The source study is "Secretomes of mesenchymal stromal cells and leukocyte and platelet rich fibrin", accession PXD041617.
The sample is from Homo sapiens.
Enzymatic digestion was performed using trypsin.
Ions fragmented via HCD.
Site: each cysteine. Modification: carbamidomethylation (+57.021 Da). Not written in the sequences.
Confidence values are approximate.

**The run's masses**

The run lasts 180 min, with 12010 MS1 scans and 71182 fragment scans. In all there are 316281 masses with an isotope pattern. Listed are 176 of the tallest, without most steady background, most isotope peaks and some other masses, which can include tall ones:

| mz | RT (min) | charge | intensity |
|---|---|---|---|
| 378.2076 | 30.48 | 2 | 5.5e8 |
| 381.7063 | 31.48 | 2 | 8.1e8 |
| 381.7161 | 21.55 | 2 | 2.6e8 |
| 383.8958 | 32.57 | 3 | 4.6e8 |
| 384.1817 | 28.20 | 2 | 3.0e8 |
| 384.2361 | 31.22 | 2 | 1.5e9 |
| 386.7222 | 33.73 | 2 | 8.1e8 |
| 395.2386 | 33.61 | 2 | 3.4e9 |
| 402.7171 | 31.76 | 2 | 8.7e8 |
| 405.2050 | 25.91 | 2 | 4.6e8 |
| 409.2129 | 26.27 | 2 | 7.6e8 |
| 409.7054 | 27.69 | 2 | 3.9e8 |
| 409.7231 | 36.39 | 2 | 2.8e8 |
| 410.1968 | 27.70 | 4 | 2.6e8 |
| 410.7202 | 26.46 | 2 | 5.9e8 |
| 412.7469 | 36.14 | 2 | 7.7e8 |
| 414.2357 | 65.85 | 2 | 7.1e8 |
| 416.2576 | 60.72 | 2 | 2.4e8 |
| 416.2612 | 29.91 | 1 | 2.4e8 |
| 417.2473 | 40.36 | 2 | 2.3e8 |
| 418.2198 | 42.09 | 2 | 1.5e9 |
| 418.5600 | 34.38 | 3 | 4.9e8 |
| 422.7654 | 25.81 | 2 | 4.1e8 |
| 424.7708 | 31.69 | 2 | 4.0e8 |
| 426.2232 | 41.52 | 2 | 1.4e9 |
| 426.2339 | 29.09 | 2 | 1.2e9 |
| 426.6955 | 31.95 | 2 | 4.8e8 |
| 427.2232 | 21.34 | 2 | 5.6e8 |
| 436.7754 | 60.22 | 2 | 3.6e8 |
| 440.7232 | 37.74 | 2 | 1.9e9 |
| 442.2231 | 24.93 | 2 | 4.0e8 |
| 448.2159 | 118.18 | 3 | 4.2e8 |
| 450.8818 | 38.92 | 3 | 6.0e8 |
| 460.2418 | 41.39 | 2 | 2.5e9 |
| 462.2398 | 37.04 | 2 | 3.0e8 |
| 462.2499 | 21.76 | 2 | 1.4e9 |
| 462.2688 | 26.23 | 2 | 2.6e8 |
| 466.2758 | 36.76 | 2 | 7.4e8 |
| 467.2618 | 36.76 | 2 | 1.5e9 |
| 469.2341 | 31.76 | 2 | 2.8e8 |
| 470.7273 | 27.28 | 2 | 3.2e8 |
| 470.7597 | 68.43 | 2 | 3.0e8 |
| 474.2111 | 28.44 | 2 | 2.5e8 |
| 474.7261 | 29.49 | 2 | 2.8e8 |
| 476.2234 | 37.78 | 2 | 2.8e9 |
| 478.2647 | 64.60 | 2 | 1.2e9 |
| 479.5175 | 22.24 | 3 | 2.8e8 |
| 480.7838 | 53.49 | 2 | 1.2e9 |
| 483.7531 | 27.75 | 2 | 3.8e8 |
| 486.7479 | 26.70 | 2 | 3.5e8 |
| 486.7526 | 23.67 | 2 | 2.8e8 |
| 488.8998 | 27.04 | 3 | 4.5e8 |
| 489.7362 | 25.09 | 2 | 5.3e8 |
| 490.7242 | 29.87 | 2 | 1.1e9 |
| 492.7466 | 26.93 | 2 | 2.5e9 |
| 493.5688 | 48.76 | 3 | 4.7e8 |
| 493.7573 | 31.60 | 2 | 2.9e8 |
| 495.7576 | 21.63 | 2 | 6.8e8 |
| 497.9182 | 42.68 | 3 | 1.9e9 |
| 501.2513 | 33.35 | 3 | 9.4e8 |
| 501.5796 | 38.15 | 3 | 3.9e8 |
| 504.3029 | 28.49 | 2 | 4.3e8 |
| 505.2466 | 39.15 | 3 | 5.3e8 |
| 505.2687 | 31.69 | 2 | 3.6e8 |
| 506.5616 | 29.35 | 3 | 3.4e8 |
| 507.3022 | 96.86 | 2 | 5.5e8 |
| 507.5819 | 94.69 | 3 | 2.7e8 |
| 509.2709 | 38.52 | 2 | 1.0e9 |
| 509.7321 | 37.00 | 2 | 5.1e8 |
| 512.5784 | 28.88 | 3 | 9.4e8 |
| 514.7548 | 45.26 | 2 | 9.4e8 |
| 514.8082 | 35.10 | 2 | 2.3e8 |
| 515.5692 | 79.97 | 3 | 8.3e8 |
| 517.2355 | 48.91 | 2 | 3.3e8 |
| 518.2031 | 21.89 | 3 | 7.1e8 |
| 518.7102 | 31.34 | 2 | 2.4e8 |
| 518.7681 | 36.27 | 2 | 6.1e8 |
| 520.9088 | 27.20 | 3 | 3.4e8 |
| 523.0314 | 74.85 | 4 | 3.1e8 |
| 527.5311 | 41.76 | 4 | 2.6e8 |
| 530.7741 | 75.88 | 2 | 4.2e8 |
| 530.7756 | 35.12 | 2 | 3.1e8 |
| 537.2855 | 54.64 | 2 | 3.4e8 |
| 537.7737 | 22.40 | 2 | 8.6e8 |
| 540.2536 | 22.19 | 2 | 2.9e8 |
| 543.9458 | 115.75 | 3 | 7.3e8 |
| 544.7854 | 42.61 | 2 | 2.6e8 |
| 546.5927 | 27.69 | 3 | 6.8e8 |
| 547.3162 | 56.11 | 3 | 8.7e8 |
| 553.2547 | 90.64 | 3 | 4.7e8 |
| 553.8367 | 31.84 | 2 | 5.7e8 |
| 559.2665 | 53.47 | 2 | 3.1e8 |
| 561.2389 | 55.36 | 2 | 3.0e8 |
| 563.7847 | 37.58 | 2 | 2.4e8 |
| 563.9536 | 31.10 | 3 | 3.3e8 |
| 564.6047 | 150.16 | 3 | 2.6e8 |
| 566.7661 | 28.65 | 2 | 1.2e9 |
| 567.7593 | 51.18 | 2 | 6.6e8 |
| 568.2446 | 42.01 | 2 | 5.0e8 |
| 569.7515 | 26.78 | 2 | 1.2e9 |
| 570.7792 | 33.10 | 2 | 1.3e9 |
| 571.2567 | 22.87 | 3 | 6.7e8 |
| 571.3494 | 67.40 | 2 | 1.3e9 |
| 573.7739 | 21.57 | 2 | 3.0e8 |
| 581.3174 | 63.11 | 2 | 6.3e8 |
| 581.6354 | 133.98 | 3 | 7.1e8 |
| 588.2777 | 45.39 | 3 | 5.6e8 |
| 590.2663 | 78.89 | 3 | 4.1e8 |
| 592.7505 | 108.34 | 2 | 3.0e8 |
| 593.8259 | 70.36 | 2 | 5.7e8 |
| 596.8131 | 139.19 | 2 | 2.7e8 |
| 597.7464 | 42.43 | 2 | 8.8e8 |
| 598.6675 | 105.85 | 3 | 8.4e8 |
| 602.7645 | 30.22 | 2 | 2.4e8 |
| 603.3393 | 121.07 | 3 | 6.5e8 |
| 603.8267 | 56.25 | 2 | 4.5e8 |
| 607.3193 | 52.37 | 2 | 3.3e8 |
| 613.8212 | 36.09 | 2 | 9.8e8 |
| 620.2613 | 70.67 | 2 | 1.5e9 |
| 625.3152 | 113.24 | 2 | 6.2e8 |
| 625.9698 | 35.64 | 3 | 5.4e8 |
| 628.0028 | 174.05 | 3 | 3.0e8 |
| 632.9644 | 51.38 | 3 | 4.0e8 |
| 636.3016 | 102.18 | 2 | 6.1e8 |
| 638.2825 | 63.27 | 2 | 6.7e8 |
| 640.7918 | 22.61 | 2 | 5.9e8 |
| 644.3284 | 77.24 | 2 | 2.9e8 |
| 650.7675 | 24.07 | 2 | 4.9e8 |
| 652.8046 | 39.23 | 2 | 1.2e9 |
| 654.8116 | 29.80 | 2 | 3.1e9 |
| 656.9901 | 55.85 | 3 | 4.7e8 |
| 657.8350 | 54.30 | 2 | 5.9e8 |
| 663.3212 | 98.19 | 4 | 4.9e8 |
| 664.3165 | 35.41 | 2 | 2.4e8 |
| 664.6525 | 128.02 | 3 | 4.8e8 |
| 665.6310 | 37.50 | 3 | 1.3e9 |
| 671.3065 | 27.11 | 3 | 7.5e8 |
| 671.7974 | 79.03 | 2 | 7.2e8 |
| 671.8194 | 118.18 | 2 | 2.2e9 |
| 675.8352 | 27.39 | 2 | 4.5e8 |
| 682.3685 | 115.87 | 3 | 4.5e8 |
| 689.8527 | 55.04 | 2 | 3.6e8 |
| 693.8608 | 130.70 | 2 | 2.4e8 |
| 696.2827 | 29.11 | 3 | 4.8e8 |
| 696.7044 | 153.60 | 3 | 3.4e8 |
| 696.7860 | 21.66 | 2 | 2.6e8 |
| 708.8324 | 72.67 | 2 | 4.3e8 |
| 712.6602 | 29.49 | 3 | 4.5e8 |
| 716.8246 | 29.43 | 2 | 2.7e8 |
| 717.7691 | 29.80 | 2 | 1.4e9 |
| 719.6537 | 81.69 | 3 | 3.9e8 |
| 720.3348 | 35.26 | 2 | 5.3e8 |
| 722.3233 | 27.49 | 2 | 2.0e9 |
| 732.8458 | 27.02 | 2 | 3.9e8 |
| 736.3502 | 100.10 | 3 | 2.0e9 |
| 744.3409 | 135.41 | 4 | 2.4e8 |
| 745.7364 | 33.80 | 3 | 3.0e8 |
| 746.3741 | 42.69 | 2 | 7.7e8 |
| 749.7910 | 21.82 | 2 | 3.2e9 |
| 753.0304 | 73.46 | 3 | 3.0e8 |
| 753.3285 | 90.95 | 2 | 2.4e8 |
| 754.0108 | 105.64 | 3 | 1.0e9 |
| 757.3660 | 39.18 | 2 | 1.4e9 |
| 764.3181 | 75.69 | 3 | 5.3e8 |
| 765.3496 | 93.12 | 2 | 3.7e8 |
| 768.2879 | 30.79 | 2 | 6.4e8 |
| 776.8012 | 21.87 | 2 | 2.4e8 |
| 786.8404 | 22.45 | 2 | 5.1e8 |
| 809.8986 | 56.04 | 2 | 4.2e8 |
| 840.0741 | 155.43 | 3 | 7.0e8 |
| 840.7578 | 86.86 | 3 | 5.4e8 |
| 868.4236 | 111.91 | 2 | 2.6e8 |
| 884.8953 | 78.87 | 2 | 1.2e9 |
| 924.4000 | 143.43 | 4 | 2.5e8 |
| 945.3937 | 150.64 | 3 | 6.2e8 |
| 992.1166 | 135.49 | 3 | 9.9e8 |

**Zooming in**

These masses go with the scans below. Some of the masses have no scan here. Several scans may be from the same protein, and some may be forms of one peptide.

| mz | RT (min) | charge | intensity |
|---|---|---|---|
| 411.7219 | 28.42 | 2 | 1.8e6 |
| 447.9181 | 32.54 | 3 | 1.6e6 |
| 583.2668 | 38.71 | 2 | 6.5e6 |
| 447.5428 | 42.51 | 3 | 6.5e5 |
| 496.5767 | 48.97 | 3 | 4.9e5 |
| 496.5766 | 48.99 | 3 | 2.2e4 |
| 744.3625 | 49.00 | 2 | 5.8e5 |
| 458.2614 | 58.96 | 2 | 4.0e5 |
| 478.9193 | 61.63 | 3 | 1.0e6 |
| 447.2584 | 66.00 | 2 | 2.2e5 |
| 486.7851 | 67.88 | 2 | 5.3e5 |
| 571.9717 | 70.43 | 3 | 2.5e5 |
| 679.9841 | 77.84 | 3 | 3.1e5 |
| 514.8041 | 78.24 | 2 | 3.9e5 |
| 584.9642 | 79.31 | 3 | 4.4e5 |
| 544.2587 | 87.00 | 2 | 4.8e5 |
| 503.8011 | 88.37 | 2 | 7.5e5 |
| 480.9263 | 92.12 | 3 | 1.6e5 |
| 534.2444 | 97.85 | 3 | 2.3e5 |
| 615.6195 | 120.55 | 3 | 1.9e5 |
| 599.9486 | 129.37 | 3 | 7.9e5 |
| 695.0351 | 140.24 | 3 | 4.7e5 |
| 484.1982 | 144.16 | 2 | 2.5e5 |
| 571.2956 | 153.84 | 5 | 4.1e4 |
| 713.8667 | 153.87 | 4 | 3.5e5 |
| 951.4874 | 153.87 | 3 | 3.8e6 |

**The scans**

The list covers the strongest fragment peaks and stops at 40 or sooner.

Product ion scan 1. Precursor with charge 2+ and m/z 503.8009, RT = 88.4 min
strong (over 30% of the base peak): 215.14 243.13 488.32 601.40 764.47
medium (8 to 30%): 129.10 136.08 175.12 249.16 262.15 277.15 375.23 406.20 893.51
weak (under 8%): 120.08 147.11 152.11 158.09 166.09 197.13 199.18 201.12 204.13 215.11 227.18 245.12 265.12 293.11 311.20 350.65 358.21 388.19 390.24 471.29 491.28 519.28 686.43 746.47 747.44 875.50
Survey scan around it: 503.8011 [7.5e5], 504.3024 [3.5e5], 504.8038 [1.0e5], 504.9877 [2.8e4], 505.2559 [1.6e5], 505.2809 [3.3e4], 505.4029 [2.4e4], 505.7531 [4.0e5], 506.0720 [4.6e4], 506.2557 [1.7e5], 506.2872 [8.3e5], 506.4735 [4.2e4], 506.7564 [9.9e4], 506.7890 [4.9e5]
Candidate: LEYLLLSR
Est. probability: 99%
Peak labels:
136.08  imm. Y
158.09  y1-NH3
175.12  y1
199.18  internal LL-CO
201.12  internal LS
215.14  a2
227.18  internal LL
243.13  b2
245.12  y2-NH3
249.16  internal YL-CO
262.15  y2
265.12  internal EY-CO
277.15  internal YL
293.11  internal EY
358.21  y3-NH3
375.23  y3
388.19  b3-H2O
390.24  internal YLL
406.20  b3
471.29  y4-NH3
488.32  y4
519.28  b4
601.40  y5
747.44  y6-NH3
764.47  y6
875.50  y7-H2O
893.51  y7

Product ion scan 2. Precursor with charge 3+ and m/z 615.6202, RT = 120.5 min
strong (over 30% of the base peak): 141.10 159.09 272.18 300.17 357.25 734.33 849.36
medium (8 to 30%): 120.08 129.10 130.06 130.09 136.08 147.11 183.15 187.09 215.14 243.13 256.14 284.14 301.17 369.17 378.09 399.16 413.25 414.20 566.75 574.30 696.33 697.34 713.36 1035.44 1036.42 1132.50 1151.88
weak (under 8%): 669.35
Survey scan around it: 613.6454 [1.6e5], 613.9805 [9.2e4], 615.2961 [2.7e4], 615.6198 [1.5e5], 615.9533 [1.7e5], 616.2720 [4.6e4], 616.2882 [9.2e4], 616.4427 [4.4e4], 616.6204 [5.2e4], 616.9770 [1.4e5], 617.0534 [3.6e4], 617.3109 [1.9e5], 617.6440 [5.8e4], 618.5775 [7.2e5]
Candidate: LWLEGNPWDCGCPLK
Est. probability: 99%
Peak labels:
129.10  y1-H2O
130.09  y1-NH3
147.11  y1
159.09  imm. W
215.14  internal LE-CO
243.13  internal LE
256.14  internal PW-CO
272.18  a2
284.14  internal PW
300.17  b2
357.25  y3
378.09  internal CGC
399.16  internal PWD
413.25  b3
414.20  internal LEGN
566.75  y9^2
574.30  y5
696.33  b6-NH3
713.36  b6
734.33  y6
849.36  y7
1035.44  y8
1132.50  y9

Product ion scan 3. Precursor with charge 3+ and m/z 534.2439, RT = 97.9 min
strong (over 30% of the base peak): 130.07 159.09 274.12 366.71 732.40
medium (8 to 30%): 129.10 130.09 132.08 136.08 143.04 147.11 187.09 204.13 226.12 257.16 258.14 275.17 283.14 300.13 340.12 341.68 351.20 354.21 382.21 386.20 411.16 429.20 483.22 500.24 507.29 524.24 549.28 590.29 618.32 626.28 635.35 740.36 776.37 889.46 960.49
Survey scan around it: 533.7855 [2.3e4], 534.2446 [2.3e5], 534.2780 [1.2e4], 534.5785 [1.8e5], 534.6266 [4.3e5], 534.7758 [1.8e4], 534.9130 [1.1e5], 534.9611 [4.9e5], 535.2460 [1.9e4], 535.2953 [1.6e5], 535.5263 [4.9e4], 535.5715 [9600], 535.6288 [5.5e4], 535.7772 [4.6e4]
Candidate: DWSDHAIWWEQK
Est. probability: 99%
Peak labels:
129.10  y1-H2O
130.09  y1-NH3
147.11  y1
159.09  imm. W
257.16  y2-H2O
258.14  y2-NH3
274.12  a2
275.17  y2
340.12  internal SDH
386.20  y3-H2O
411.16  internal SDHA
549.28  y8^2
590.29  y4
776.37  y5
889.46  y6
960.49  y7

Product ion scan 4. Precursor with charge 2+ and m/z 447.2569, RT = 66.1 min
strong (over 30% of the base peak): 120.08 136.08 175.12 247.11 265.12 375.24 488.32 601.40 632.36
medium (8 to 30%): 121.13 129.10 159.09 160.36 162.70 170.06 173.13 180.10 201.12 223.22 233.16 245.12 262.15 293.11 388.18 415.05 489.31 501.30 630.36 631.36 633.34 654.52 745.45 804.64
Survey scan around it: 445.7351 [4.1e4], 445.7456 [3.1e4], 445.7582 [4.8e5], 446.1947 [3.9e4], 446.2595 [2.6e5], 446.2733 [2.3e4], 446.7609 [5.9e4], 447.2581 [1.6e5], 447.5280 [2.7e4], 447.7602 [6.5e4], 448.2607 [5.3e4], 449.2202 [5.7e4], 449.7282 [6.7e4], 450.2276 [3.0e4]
Compared with scan 1, this peptide measures about 113.09 Da lighter. Shared peaks include that scan's y1, y2, y3, y4 and y5. Shifted by that mass: scan 1's b3 to 293.11 (b2 here).
Candidate: EYLLLSR
Est. probability: 99%
Peak labels:
136.08  imm. Y
173.13  internal LS-CO
175.12  y1
201.12  internal LS
245.12  y2-NH3
262.15  y2
265.12  a2
293.11  b2
375.24  y3
388.18  b3-H2O
488.32  y4
601.40  y5
632.36  b5

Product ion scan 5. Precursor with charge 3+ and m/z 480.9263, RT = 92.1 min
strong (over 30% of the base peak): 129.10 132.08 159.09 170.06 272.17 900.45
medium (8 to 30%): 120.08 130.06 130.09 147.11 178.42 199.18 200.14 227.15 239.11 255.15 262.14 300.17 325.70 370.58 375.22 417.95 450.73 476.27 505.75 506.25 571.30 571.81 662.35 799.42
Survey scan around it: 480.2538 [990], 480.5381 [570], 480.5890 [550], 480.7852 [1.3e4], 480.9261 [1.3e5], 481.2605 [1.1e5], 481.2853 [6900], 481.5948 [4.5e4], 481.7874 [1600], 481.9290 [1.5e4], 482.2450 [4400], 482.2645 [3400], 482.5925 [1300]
Candidate: WLLQTHWTLDK
Est. probability: 99%
Peak labels:
129.10  y1-H2O
130.09  y1-NH3
147.11  y1
159.09  imm. W
239.11  internal TH
262.14  y2
272.17  a2
300.17  b2
375.22  y3
450.73  y7^2
476.27  y4
505.75  y8-H2O^2
506.25  y8-NH3^2
571.30  y9^2
662.35  y5
799.42  y6
900.45  y7

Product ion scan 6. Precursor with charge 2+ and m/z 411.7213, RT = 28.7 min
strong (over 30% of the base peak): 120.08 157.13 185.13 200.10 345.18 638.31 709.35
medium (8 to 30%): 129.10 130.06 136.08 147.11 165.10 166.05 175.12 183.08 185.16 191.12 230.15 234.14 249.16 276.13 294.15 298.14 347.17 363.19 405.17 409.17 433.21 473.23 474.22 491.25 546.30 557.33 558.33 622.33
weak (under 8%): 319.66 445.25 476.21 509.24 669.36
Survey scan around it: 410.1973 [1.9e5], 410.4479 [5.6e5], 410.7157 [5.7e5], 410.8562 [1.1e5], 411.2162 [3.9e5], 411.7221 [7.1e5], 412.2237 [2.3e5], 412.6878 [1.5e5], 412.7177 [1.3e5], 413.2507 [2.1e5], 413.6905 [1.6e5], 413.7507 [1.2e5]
Candidate: LAFQESK
Est. probability: 99%
Peak labels:
120.08  imm. F
129.10  y1-H2O
147.11  y1
157.13  a2
185.13  b2
234.14  y2
276.13  internal FQ
319.66  y5^2
345.18  y3-H2O
347.17  internal AFQ
363.19  y3
405.17  internal FQE
473.23  y4-H2O
474.22  y4-NH3
476.21  internal AFQE
491.25  y4
638.31  y5
709.35  y6

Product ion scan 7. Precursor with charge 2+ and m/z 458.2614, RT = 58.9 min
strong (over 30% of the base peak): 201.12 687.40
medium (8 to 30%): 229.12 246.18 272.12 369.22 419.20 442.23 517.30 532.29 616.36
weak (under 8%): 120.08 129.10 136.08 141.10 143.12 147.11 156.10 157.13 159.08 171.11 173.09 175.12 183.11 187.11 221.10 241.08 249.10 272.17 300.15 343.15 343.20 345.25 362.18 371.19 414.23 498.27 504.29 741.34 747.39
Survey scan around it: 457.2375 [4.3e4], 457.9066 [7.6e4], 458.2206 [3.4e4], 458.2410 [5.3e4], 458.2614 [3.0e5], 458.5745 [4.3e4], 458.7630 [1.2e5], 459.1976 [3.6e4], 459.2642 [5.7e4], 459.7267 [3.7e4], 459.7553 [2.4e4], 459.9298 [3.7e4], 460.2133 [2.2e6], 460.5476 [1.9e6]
Candidate: DLAVGDVVK
Est. probability: 99%
Peak labels:
129.10  y1-H2O
143.12  internal AV-CO
147.11  y1
171.11  internal AV
201.12  a2
229.12  b2
246.18  y2
272.12  internal VGD
300.15  b3
345.25  y3
371.19  internal VGDV
517.30  y5
616.36  y6
687.40  y7

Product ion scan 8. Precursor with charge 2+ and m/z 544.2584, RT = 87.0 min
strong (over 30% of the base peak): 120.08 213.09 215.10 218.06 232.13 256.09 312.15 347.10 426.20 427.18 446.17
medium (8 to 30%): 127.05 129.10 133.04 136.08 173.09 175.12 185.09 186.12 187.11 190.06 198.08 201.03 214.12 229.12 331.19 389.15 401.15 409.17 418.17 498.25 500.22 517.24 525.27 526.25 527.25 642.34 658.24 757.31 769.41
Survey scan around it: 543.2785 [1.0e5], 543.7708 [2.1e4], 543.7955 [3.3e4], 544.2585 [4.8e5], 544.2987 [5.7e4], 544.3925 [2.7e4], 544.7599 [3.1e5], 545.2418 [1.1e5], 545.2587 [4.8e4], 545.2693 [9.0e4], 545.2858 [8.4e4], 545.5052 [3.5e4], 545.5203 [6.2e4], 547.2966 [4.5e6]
Candidate: GCEVVPDVNV
Est. probability: 99%
Peak labels:
133.04  imm. C(cam)
190.06  a2
214.12  y2-H2O
215.10  y2-NH3
218.06  b2
232.13  y2
312.15  internal VPD
331.19  y3
347.10  b3
389.15  internal CEV
418.17  a4
426.20  internal PDVN
446.17  b4
525.27  y5-H2O
526.25  y5-NH3
642.34  y6
757.31  b7

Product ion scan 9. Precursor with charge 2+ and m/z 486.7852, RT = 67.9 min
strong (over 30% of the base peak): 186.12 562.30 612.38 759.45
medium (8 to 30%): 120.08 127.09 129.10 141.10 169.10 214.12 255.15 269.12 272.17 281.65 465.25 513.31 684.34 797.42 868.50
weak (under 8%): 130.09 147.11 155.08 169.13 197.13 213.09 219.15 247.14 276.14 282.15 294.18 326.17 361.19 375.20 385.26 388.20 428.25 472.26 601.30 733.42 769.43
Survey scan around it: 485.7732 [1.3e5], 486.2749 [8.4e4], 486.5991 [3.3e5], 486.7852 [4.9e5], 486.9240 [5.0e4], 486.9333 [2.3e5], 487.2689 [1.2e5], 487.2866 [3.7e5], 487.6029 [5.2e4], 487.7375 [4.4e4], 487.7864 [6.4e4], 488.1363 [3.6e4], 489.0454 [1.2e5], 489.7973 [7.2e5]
Candidate: NVFVQLPR
Est. probability: 99%
Peak labels:
120.08  imm. F
186.12  a2
214.12  b2
219.15  internal VF-CO
247.14  internal VF
255.15  y2-NH3
272.17  y2
361.19  b3
375.20  internal FVQ
385.26  y3
513.31  y4
612.38  y5
759.45  y6

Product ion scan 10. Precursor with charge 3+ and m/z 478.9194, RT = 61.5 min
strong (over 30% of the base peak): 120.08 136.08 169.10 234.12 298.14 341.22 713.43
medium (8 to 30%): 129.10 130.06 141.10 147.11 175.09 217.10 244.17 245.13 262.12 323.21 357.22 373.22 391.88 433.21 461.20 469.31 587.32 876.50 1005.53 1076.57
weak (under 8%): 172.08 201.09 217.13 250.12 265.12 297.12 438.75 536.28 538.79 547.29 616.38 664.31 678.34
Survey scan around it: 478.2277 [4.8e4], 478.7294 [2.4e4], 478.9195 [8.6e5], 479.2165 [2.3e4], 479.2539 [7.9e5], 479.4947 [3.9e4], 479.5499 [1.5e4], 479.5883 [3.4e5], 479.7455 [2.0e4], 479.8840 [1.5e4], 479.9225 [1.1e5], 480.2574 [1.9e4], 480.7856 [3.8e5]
Candidate: NFPAEYPFKPPK
Est. probability: 99%
Peak labels:
120.08  imm. F
129.10  y1-H2O
136.08  imm. Y
141.10  internal PA-CO
147.11  y1
169.10  internal PA
201.09  internal AE
217.13  internal FP-CO
234.12  a2
244.17  y2
245.13  internal FP
262.12  b2
298.14  internal PAE
323.21  y3-H2O
341.22  y3
357.22  y6^2
373.22  internal PFK
391.88  y10^3
438.75  y7^2
461.20  internal PAEY
469.31  y4
536.28  internal YPFK
538.79  y9^2
587.32  y10^2
616.38  y5
713.43  y6
876.50  y7
1005.53  y8
1076.57  y9

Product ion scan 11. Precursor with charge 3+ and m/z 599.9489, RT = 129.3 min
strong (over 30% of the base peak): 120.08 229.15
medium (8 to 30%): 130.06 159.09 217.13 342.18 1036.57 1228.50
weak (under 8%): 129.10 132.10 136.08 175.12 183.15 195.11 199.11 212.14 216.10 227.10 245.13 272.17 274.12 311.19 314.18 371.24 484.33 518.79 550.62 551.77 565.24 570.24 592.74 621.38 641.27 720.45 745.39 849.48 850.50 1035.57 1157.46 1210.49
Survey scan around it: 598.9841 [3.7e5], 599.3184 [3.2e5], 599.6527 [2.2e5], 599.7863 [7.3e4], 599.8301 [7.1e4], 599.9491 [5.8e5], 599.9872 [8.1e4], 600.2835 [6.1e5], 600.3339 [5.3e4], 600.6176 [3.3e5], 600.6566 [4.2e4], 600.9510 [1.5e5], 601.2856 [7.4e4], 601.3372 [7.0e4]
Candidate: SQCLEDHTWAPPFPI
Est. probability: 75%
Alternative assignments: another sequence or form [25%]
Peak labels:
120.08  imm. F
132.10  y1
159.09  imm. W
195.11  internal PP
216.10  b2
217.13  internal PF-CO
229.15  y2
245.13  internal PF
342.18  internal PPF
1157.46  b9
1210.49  b10-H2O
1228.50  b10

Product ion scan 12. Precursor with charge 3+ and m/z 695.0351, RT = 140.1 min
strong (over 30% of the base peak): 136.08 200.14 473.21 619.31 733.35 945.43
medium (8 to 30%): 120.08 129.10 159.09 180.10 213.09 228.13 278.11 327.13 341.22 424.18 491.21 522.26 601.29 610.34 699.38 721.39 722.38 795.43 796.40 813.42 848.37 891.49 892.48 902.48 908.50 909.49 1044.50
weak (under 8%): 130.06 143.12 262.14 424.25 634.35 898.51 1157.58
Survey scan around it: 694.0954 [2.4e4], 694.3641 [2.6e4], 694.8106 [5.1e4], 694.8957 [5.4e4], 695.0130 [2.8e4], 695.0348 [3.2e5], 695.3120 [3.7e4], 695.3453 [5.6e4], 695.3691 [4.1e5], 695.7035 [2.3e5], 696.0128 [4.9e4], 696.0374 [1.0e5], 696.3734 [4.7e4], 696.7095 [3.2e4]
Candidate: NLLTWQGLIVPDNPPYDK
Est. probability: 99%
Peak labels:
129.10  y1-H2O
136.08  imm. Y
159.09  imm. W
200.14  a2
213.09  internal PD
228.13  b2
262.14  y2
327.13  internal PDN
341.22  b3
424.18  internal PDNP
424.25  b4-H2O
473.21  y8^2
522.26  y4
601.29  y5-H2O
610.34  b5-H2O
619.31  y5
733.35  y6
796.40  b7-NH3
813.42  b7
848.37  y7
908.50  b8-H2O
909.49  b8-NH3
945.43  y8
1044.50  y9
1157.58  y10

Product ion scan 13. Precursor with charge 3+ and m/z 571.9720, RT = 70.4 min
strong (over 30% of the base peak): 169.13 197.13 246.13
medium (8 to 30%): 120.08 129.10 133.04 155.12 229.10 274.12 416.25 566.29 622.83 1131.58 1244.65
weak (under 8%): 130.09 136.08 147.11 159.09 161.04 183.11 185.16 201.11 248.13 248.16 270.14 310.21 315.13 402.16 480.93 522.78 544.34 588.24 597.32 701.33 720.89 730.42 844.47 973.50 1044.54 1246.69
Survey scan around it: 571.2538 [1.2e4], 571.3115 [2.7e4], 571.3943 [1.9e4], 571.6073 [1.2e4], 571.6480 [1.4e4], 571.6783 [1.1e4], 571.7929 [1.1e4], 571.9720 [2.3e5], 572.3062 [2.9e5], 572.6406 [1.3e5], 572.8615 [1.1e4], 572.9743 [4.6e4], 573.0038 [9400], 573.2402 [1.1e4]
Candidate: CLPVISAENWKPATK
Est. probability: 99%
Peak labels:
129.10  y1-H2O
130.09  y1-NH3
133.04  a1
147.11  y1
159.09  imm. W
169.13  internal PV-CO
197.13  internal PV
246.13  a2
248.16  y2
270.14  internal PAT
274.12  b2
310.21  internal LPV
315.13  internal AEN
402.16  internal SAEN
416.25  y4
480.93  y13^3
522.78  y9^2
544.34  y5
566.29  y10^2
622.83  y11^2
720.89  y13^2
730.42  y6
844.47  y7
973.50  y8
1044.54  y9
1131.58  y10
1244.65  y11

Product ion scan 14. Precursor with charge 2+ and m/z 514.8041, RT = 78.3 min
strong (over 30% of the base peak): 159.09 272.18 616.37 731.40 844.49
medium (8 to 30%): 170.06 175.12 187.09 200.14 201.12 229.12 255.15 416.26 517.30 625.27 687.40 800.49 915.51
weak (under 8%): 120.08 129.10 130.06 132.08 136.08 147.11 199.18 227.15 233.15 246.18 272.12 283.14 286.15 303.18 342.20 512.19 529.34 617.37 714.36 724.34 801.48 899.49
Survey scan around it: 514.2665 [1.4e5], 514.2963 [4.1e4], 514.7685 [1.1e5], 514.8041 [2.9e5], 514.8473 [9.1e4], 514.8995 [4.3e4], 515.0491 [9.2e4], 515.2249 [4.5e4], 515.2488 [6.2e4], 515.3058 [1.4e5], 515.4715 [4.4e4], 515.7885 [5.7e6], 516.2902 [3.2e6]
Compared with scan 7, this peptide measures about 113.09 Da heavier. Shared peaks include scan 7's y1, y2, y5, y6 and y7. Moved by the same mass: that scan's b2 to 342.20 (b3 here).
Candidate: IDLAVGDVVK
Est. probability: 99%
Peak labels:
129.10  y1-H2O
147.11  y1
201.12  a2
229.12  b2
246.18  y2
272.12  internal VGD
342.20  b3
517.30  y5
616.37  y6
687.40  y7
800.49  y8
915.51  y9

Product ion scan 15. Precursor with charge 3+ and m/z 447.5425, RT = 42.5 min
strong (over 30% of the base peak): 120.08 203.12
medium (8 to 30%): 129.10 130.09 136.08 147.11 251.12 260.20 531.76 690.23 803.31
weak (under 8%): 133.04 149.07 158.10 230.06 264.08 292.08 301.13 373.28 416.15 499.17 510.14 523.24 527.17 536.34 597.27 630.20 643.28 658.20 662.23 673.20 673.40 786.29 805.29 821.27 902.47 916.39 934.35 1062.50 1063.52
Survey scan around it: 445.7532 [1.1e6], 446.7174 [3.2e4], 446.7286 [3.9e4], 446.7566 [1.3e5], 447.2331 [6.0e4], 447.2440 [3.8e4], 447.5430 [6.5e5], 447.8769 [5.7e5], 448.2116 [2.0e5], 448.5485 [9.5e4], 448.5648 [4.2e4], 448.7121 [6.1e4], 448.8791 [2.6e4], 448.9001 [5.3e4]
Candidate: FMCNDHYILK
Est. probability: 99%
Peak labels:
120.08  imm. F
129.10  y1-H2O
130.09  y1-NH3
133.04  imm. C(cam)
136.08  imm. Y
147.11  y1
251.12  a2
260.20  y2
264.08  internal MC-CO
292.08  internal MC
301.13  internal HY
373.28  y3
416.15  internal DHY
523.24  y8-NH3^2
527.17  internal CNDH
531.76  y8^2
536.34  y4
597.27  y9^2
673.40  y5
902.47  y7
1062.50  y8

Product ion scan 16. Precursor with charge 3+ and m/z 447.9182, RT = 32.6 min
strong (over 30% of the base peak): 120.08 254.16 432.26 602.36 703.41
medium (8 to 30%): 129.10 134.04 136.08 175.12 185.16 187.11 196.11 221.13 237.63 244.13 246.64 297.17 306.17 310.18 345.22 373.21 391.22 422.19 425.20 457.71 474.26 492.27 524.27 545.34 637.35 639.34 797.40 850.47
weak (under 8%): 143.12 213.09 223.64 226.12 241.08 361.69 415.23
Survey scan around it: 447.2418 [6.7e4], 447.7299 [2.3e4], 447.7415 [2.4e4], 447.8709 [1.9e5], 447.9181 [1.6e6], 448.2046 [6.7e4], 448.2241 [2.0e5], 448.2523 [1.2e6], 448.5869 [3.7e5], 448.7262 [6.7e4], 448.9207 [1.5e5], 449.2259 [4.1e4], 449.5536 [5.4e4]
Candidate: RPHTFTGLSGLR
Est. probability: 99%
Peak labels:
120.08  imm. F
175.12  y1
187.11  b3-H2O^2
196.11  b3^2
237.63  b4-H2O^2
246.64  b4^2
254.16  b2
345.22  y3
361.69  b6-H2O^2
373.21  b3-H2O
391.22  b3
415.23  y4-NH3
432.26  y4
474.26  b4-H2O
492.27  b4
545.34  y5
602.36  y6
639.34  b5
703.41  y7
797.40  b7
850.47  y8

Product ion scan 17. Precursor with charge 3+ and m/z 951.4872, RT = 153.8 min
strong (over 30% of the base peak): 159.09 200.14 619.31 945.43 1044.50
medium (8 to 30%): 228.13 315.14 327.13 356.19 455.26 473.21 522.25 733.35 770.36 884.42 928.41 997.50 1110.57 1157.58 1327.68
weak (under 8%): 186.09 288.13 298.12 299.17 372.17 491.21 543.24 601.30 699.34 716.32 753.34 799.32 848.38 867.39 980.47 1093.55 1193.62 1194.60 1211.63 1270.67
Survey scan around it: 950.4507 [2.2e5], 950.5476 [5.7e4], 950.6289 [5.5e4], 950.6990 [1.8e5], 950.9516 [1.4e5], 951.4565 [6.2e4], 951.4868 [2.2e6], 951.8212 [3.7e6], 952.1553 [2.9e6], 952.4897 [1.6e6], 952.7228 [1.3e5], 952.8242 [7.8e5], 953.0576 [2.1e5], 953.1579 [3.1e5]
Against scan 12, this peptide measures about 769.36 Da heavier. Recurring here: that scan's b2, y4, y5, y6, y7, y8, y9 and y10. Moved by the same mass: scan 12's b3 to 1110.57 (b10 here).
Candidate: NIQVDEANLLTWQGLIVPDNPPYDK
Est. probability: 99%
Peak labels:
159.09  imm. W
186.09  internal AN
200.14  a2
228.13  b2
288.13  internal TW
299.17  internal ANL
315.14  internal WQ
327.13  internal PDN
356.19  b3
372.17  internal WQG
455.26  b4
473.21  internal TWQG
522.25  y4
601.30  y5-H2O
619.31  y5
716.32  y6-NH3
733.35  y6
753.34  b7-NH3
770.36  b7
848.38  y7
867.39  b8-NH3
884.42  b8
928.41  y8-NH3
945.43  y8
980.47  b9-NH3
997.50  b9
1044.50  y9
1093.55  b10-NH3
1110.57  b10
1157.58  y10
1193.62  b11-H2O
1194.60  b11-NH3
1211.63  b11
1270.67  y11
1327.68  y12

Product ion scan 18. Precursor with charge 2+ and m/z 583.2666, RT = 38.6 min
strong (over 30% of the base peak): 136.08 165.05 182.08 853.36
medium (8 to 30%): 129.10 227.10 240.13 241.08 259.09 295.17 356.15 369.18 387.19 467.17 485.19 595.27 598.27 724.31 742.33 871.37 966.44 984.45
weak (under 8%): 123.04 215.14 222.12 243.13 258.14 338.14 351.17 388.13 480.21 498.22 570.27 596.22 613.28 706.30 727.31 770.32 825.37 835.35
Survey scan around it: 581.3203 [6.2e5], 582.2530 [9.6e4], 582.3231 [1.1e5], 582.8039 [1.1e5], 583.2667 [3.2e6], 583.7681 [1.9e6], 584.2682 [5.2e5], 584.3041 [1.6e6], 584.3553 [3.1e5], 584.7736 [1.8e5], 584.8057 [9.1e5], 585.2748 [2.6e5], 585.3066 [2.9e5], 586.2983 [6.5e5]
Candidate: EKEPEEELY
Est. probability: 99%
Peak labels:
136.08  imm. Y
182.08  y1
215.14  internal EL-CO
227.10  internal EP
240.13  b2-H2O
241.08  internal EE-H2O
243.13  internal EL
258.14  b2
259.09  internal EE
295.17  y2
338.14  internal EPE-H2O
356.15  internal EPE
369.18  b3-H2O
387.19  b3
388.13  internal EEE
485.19  internal EPEE
595.27  b5-H2O
598.27  internal PEEEL
613.28  b5
724.31  b6-H2O
742.33  b6
853.36  b7-H2O
871.37  b7
966.44  b8-H2O
984.45  b8

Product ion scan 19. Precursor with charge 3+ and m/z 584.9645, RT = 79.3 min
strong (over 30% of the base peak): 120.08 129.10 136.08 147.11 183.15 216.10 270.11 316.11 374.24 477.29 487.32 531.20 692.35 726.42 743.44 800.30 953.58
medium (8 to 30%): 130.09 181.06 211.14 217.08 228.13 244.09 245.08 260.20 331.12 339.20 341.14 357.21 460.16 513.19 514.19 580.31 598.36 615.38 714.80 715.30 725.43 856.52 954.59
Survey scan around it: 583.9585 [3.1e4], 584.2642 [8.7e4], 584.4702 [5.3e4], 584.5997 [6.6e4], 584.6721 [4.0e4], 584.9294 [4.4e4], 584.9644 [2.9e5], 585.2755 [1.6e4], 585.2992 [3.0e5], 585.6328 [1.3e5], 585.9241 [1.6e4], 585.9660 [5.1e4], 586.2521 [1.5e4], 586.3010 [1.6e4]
Candidate: SQDEAPGDPIQQLNLK
Est. probability: 99%
Peak labels:
129.10  y1-H2O
130.09  y1-NH3
147.11  y1
183.15  internal PI-CO
211.14  internal PI
216.10  b2
217.08  internal DE-CO
228.13  internal LN
244.09  internal QD
245.08  internal DE
260.20  y2
270.11  internal PGD
316.11  internal DEA
331.12  b3
339.20  internal PIQ
341.14  internal APGD
357.21  y3-NH3
374.24  y3
460.16  b4
477.29  y8^2
487.32  y4
513.19  b5-H2O
531.20  b5
598.36  y5-NH3
615.38  y5
726.42  y6-NH3
743.44  y6
800.30  b8
856.52  y7
953.58  y8

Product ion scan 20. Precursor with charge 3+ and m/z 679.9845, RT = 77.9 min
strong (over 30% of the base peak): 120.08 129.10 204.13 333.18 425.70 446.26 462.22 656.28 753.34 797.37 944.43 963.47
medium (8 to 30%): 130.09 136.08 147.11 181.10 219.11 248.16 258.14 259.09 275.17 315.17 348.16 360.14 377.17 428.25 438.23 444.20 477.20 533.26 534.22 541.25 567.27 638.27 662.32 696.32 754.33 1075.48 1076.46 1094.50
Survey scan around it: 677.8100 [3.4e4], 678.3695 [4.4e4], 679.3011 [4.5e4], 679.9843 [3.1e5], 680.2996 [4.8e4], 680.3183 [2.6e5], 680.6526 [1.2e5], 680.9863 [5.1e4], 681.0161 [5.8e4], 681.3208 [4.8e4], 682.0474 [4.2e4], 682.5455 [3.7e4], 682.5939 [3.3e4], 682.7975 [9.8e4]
Candidate: AGFHQDPPLMFTEEYQK
Est. probability: 99%
Peak labels:
120.08  imm. F
129.10  y1-H2O
130.09  y1-NH3
136.08  imm. Y
147.11  y1
258.14  y2-NH3
259.09  internal EE
275.17  y2
377.17  b7^2
425.70  b8^2
438.23  y3
541.25  b5
567.27  y4
638.27  b6-H2O
656.28  b6
696.32  y5
753.34  b7
797.37  y6
944.43  y7
963.47  b9
1075.48  y8
1094.50  b10

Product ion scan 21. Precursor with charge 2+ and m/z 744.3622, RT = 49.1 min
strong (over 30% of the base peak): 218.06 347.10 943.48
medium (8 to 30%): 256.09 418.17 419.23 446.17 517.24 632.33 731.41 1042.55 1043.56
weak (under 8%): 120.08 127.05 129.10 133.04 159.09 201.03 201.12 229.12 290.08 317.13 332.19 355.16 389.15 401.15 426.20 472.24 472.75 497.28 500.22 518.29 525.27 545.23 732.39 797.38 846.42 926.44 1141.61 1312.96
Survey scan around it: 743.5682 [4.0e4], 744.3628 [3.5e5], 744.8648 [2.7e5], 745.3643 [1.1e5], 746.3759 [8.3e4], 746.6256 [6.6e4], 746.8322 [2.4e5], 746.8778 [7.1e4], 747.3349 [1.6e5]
Relative to scan 8, the neutral mass is about 400.21 Da heavier. Shared peaks include that scan's b2, b3 and b4. Shifted by that mass: scan 8's y2 to 632.33 (y6 here), y3 to 731.41 (y7 here), y6 to 1042.55 (y10 here).
Candidate: GCEVVPDVNVSGQK
Est. probability: 99%
Peak labels:
129.10  y1-H2O
133.04  imm. C(cam)
201.12  internal EV-CO
218.06  b2
229.12  internal EV
290.08  internal CE
332.19  y3
347.10  b3
389.15  internal CEV
418.17  a4
419.23  y4
426.20  internal PDVN
446.17  b4
472.24  y9^2
517.24  a5
518.29  y5
525.27  internal PDVNV
545.23  b5
632.33  y6
731.41  y7
846.42  y8
926.44  y9-NH3
943.48  y9
1042.55  y10
1141.61  y11

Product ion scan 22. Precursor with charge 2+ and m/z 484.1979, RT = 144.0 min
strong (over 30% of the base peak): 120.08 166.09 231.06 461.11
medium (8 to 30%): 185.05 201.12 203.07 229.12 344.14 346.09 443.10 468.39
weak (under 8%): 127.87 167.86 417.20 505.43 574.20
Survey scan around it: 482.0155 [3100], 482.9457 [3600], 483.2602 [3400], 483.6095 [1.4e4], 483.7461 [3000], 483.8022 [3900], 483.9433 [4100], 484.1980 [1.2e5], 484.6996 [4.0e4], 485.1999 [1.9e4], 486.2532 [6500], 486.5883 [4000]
Candidate: DDDDIDLF
Est. probability: 99%
Peak labels:
120.08  imm. F
166.09  y1
201.12  internal DI-CO
203.07  a2
229.12  internal DI
231.06  b2
344.14  internal DDI
346.09  b3
443.10  b4-H2O
461.11  b4
574.20  b5

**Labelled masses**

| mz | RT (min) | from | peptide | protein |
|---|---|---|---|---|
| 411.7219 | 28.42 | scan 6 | LAFQESK | C4BPB |
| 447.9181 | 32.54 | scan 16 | RPHTFTGLSGLR | IGFALS |
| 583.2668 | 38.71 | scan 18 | EKEPEEELY | FERMT3 |
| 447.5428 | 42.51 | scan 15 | FMCNDHYILK | C4BPB |
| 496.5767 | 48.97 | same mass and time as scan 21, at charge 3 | GCEVVPDVNVSGQK | FERMT3 |
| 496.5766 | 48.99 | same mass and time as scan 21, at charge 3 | GCEVVPDVNVSGQK | FERMT3 |
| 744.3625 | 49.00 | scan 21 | GCEVVPDVNVSGQK | FERMT3 |
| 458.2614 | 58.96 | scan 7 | DLAVGDVVK | FERMT3 |
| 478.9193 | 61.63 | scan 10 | NFPAEYPFKPPK | UBE2L3 |
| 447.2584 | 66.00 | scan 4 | EYLLLSR | IGFALS |
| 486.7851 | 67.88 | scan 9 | NVFVQLPR | IGFALS |
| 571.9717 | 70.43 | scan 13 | CLPVISAENWKPATK | UBE2L3 (or a close relative) |
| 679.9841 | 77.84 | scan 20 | AGFHQDPPLMFTEEYQK | GUSB |
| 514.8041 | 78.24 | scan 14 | IDLAVGDVVK | FERMT3 |
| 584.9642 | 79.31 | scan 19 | SQDEAPGDPIQQLNLK | FERMT3 |
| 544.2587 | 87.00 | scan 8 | GCEVVPDVNV | FERMT3 (or a close relative) |
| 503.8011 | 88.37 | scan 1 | LEYLLLSR | IGFALS |
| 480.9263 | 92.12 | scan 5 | WLLQTHWTLDK | FERMT3 |
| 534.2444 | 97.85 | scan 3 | DWSDHAIWWEQK | FERMT3 |
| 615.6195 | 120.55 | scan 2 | LWLEGNPWDCGCPLK | IGFALS |
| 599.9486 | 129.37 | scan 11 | SQCLEDHTWAPPFPI (uncertain) | C4BPB, if the peptide is right |
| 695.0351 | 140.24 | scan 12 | NLLTWQGLIVPDNPPYDK | UBE2L3 |
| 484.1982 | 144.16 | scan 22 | DDDDIDLF | EEF1B2 |
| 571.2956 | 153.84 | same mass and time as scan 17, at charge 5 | NIQVDEANLLTWQGLIVPDNPPYDK | UBE2L3 |
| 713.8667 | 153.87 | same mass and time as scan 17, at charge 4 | NIQVDEANLLTWQGLIVPDNPPYDK | UBE2L3 |
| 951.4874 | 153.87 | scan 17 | NIQVDEANLLTWQGLIVPDNPPYDK | UBE2L3 |

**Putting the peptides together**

- Scans 1, 2, 4, 9 and 16: 5 peptides of Insulin-like growth factor-binding protein complex acid labile subunit (IGFALS, P35858). These scans cover residues 236-243, 402-413, 460-467 and 531-545 of its 605 residues.
- Scans 3, 5, 7, 8, 14, 18, 19 and 21: 8 peptides of Fermitin family homolog 3 (FERMT3, Q86UX7). These scans cover residues 58-69, 72-82, 154-162, 390-419 and 581-590 of its 667 residues. 1 of the peptides could also come from a close relative.
- Scans 6 and 15: 2 peptides of C4b-binding protein beta chain (C4BPB, P20851). These scans cover residues 105-114 and 207-213 of its 252 residues. Scan 11 may belong here too.
- Scans 10, 12, 13 and 17: 4 peptides of Ubiquitin-conjugating enzyme E2 L3 (UBE2L3, P68036). These scans cover residues 24-48, 56-67 and 86-100 of its 154 residues. 1 of the peptides could also come from a close relative.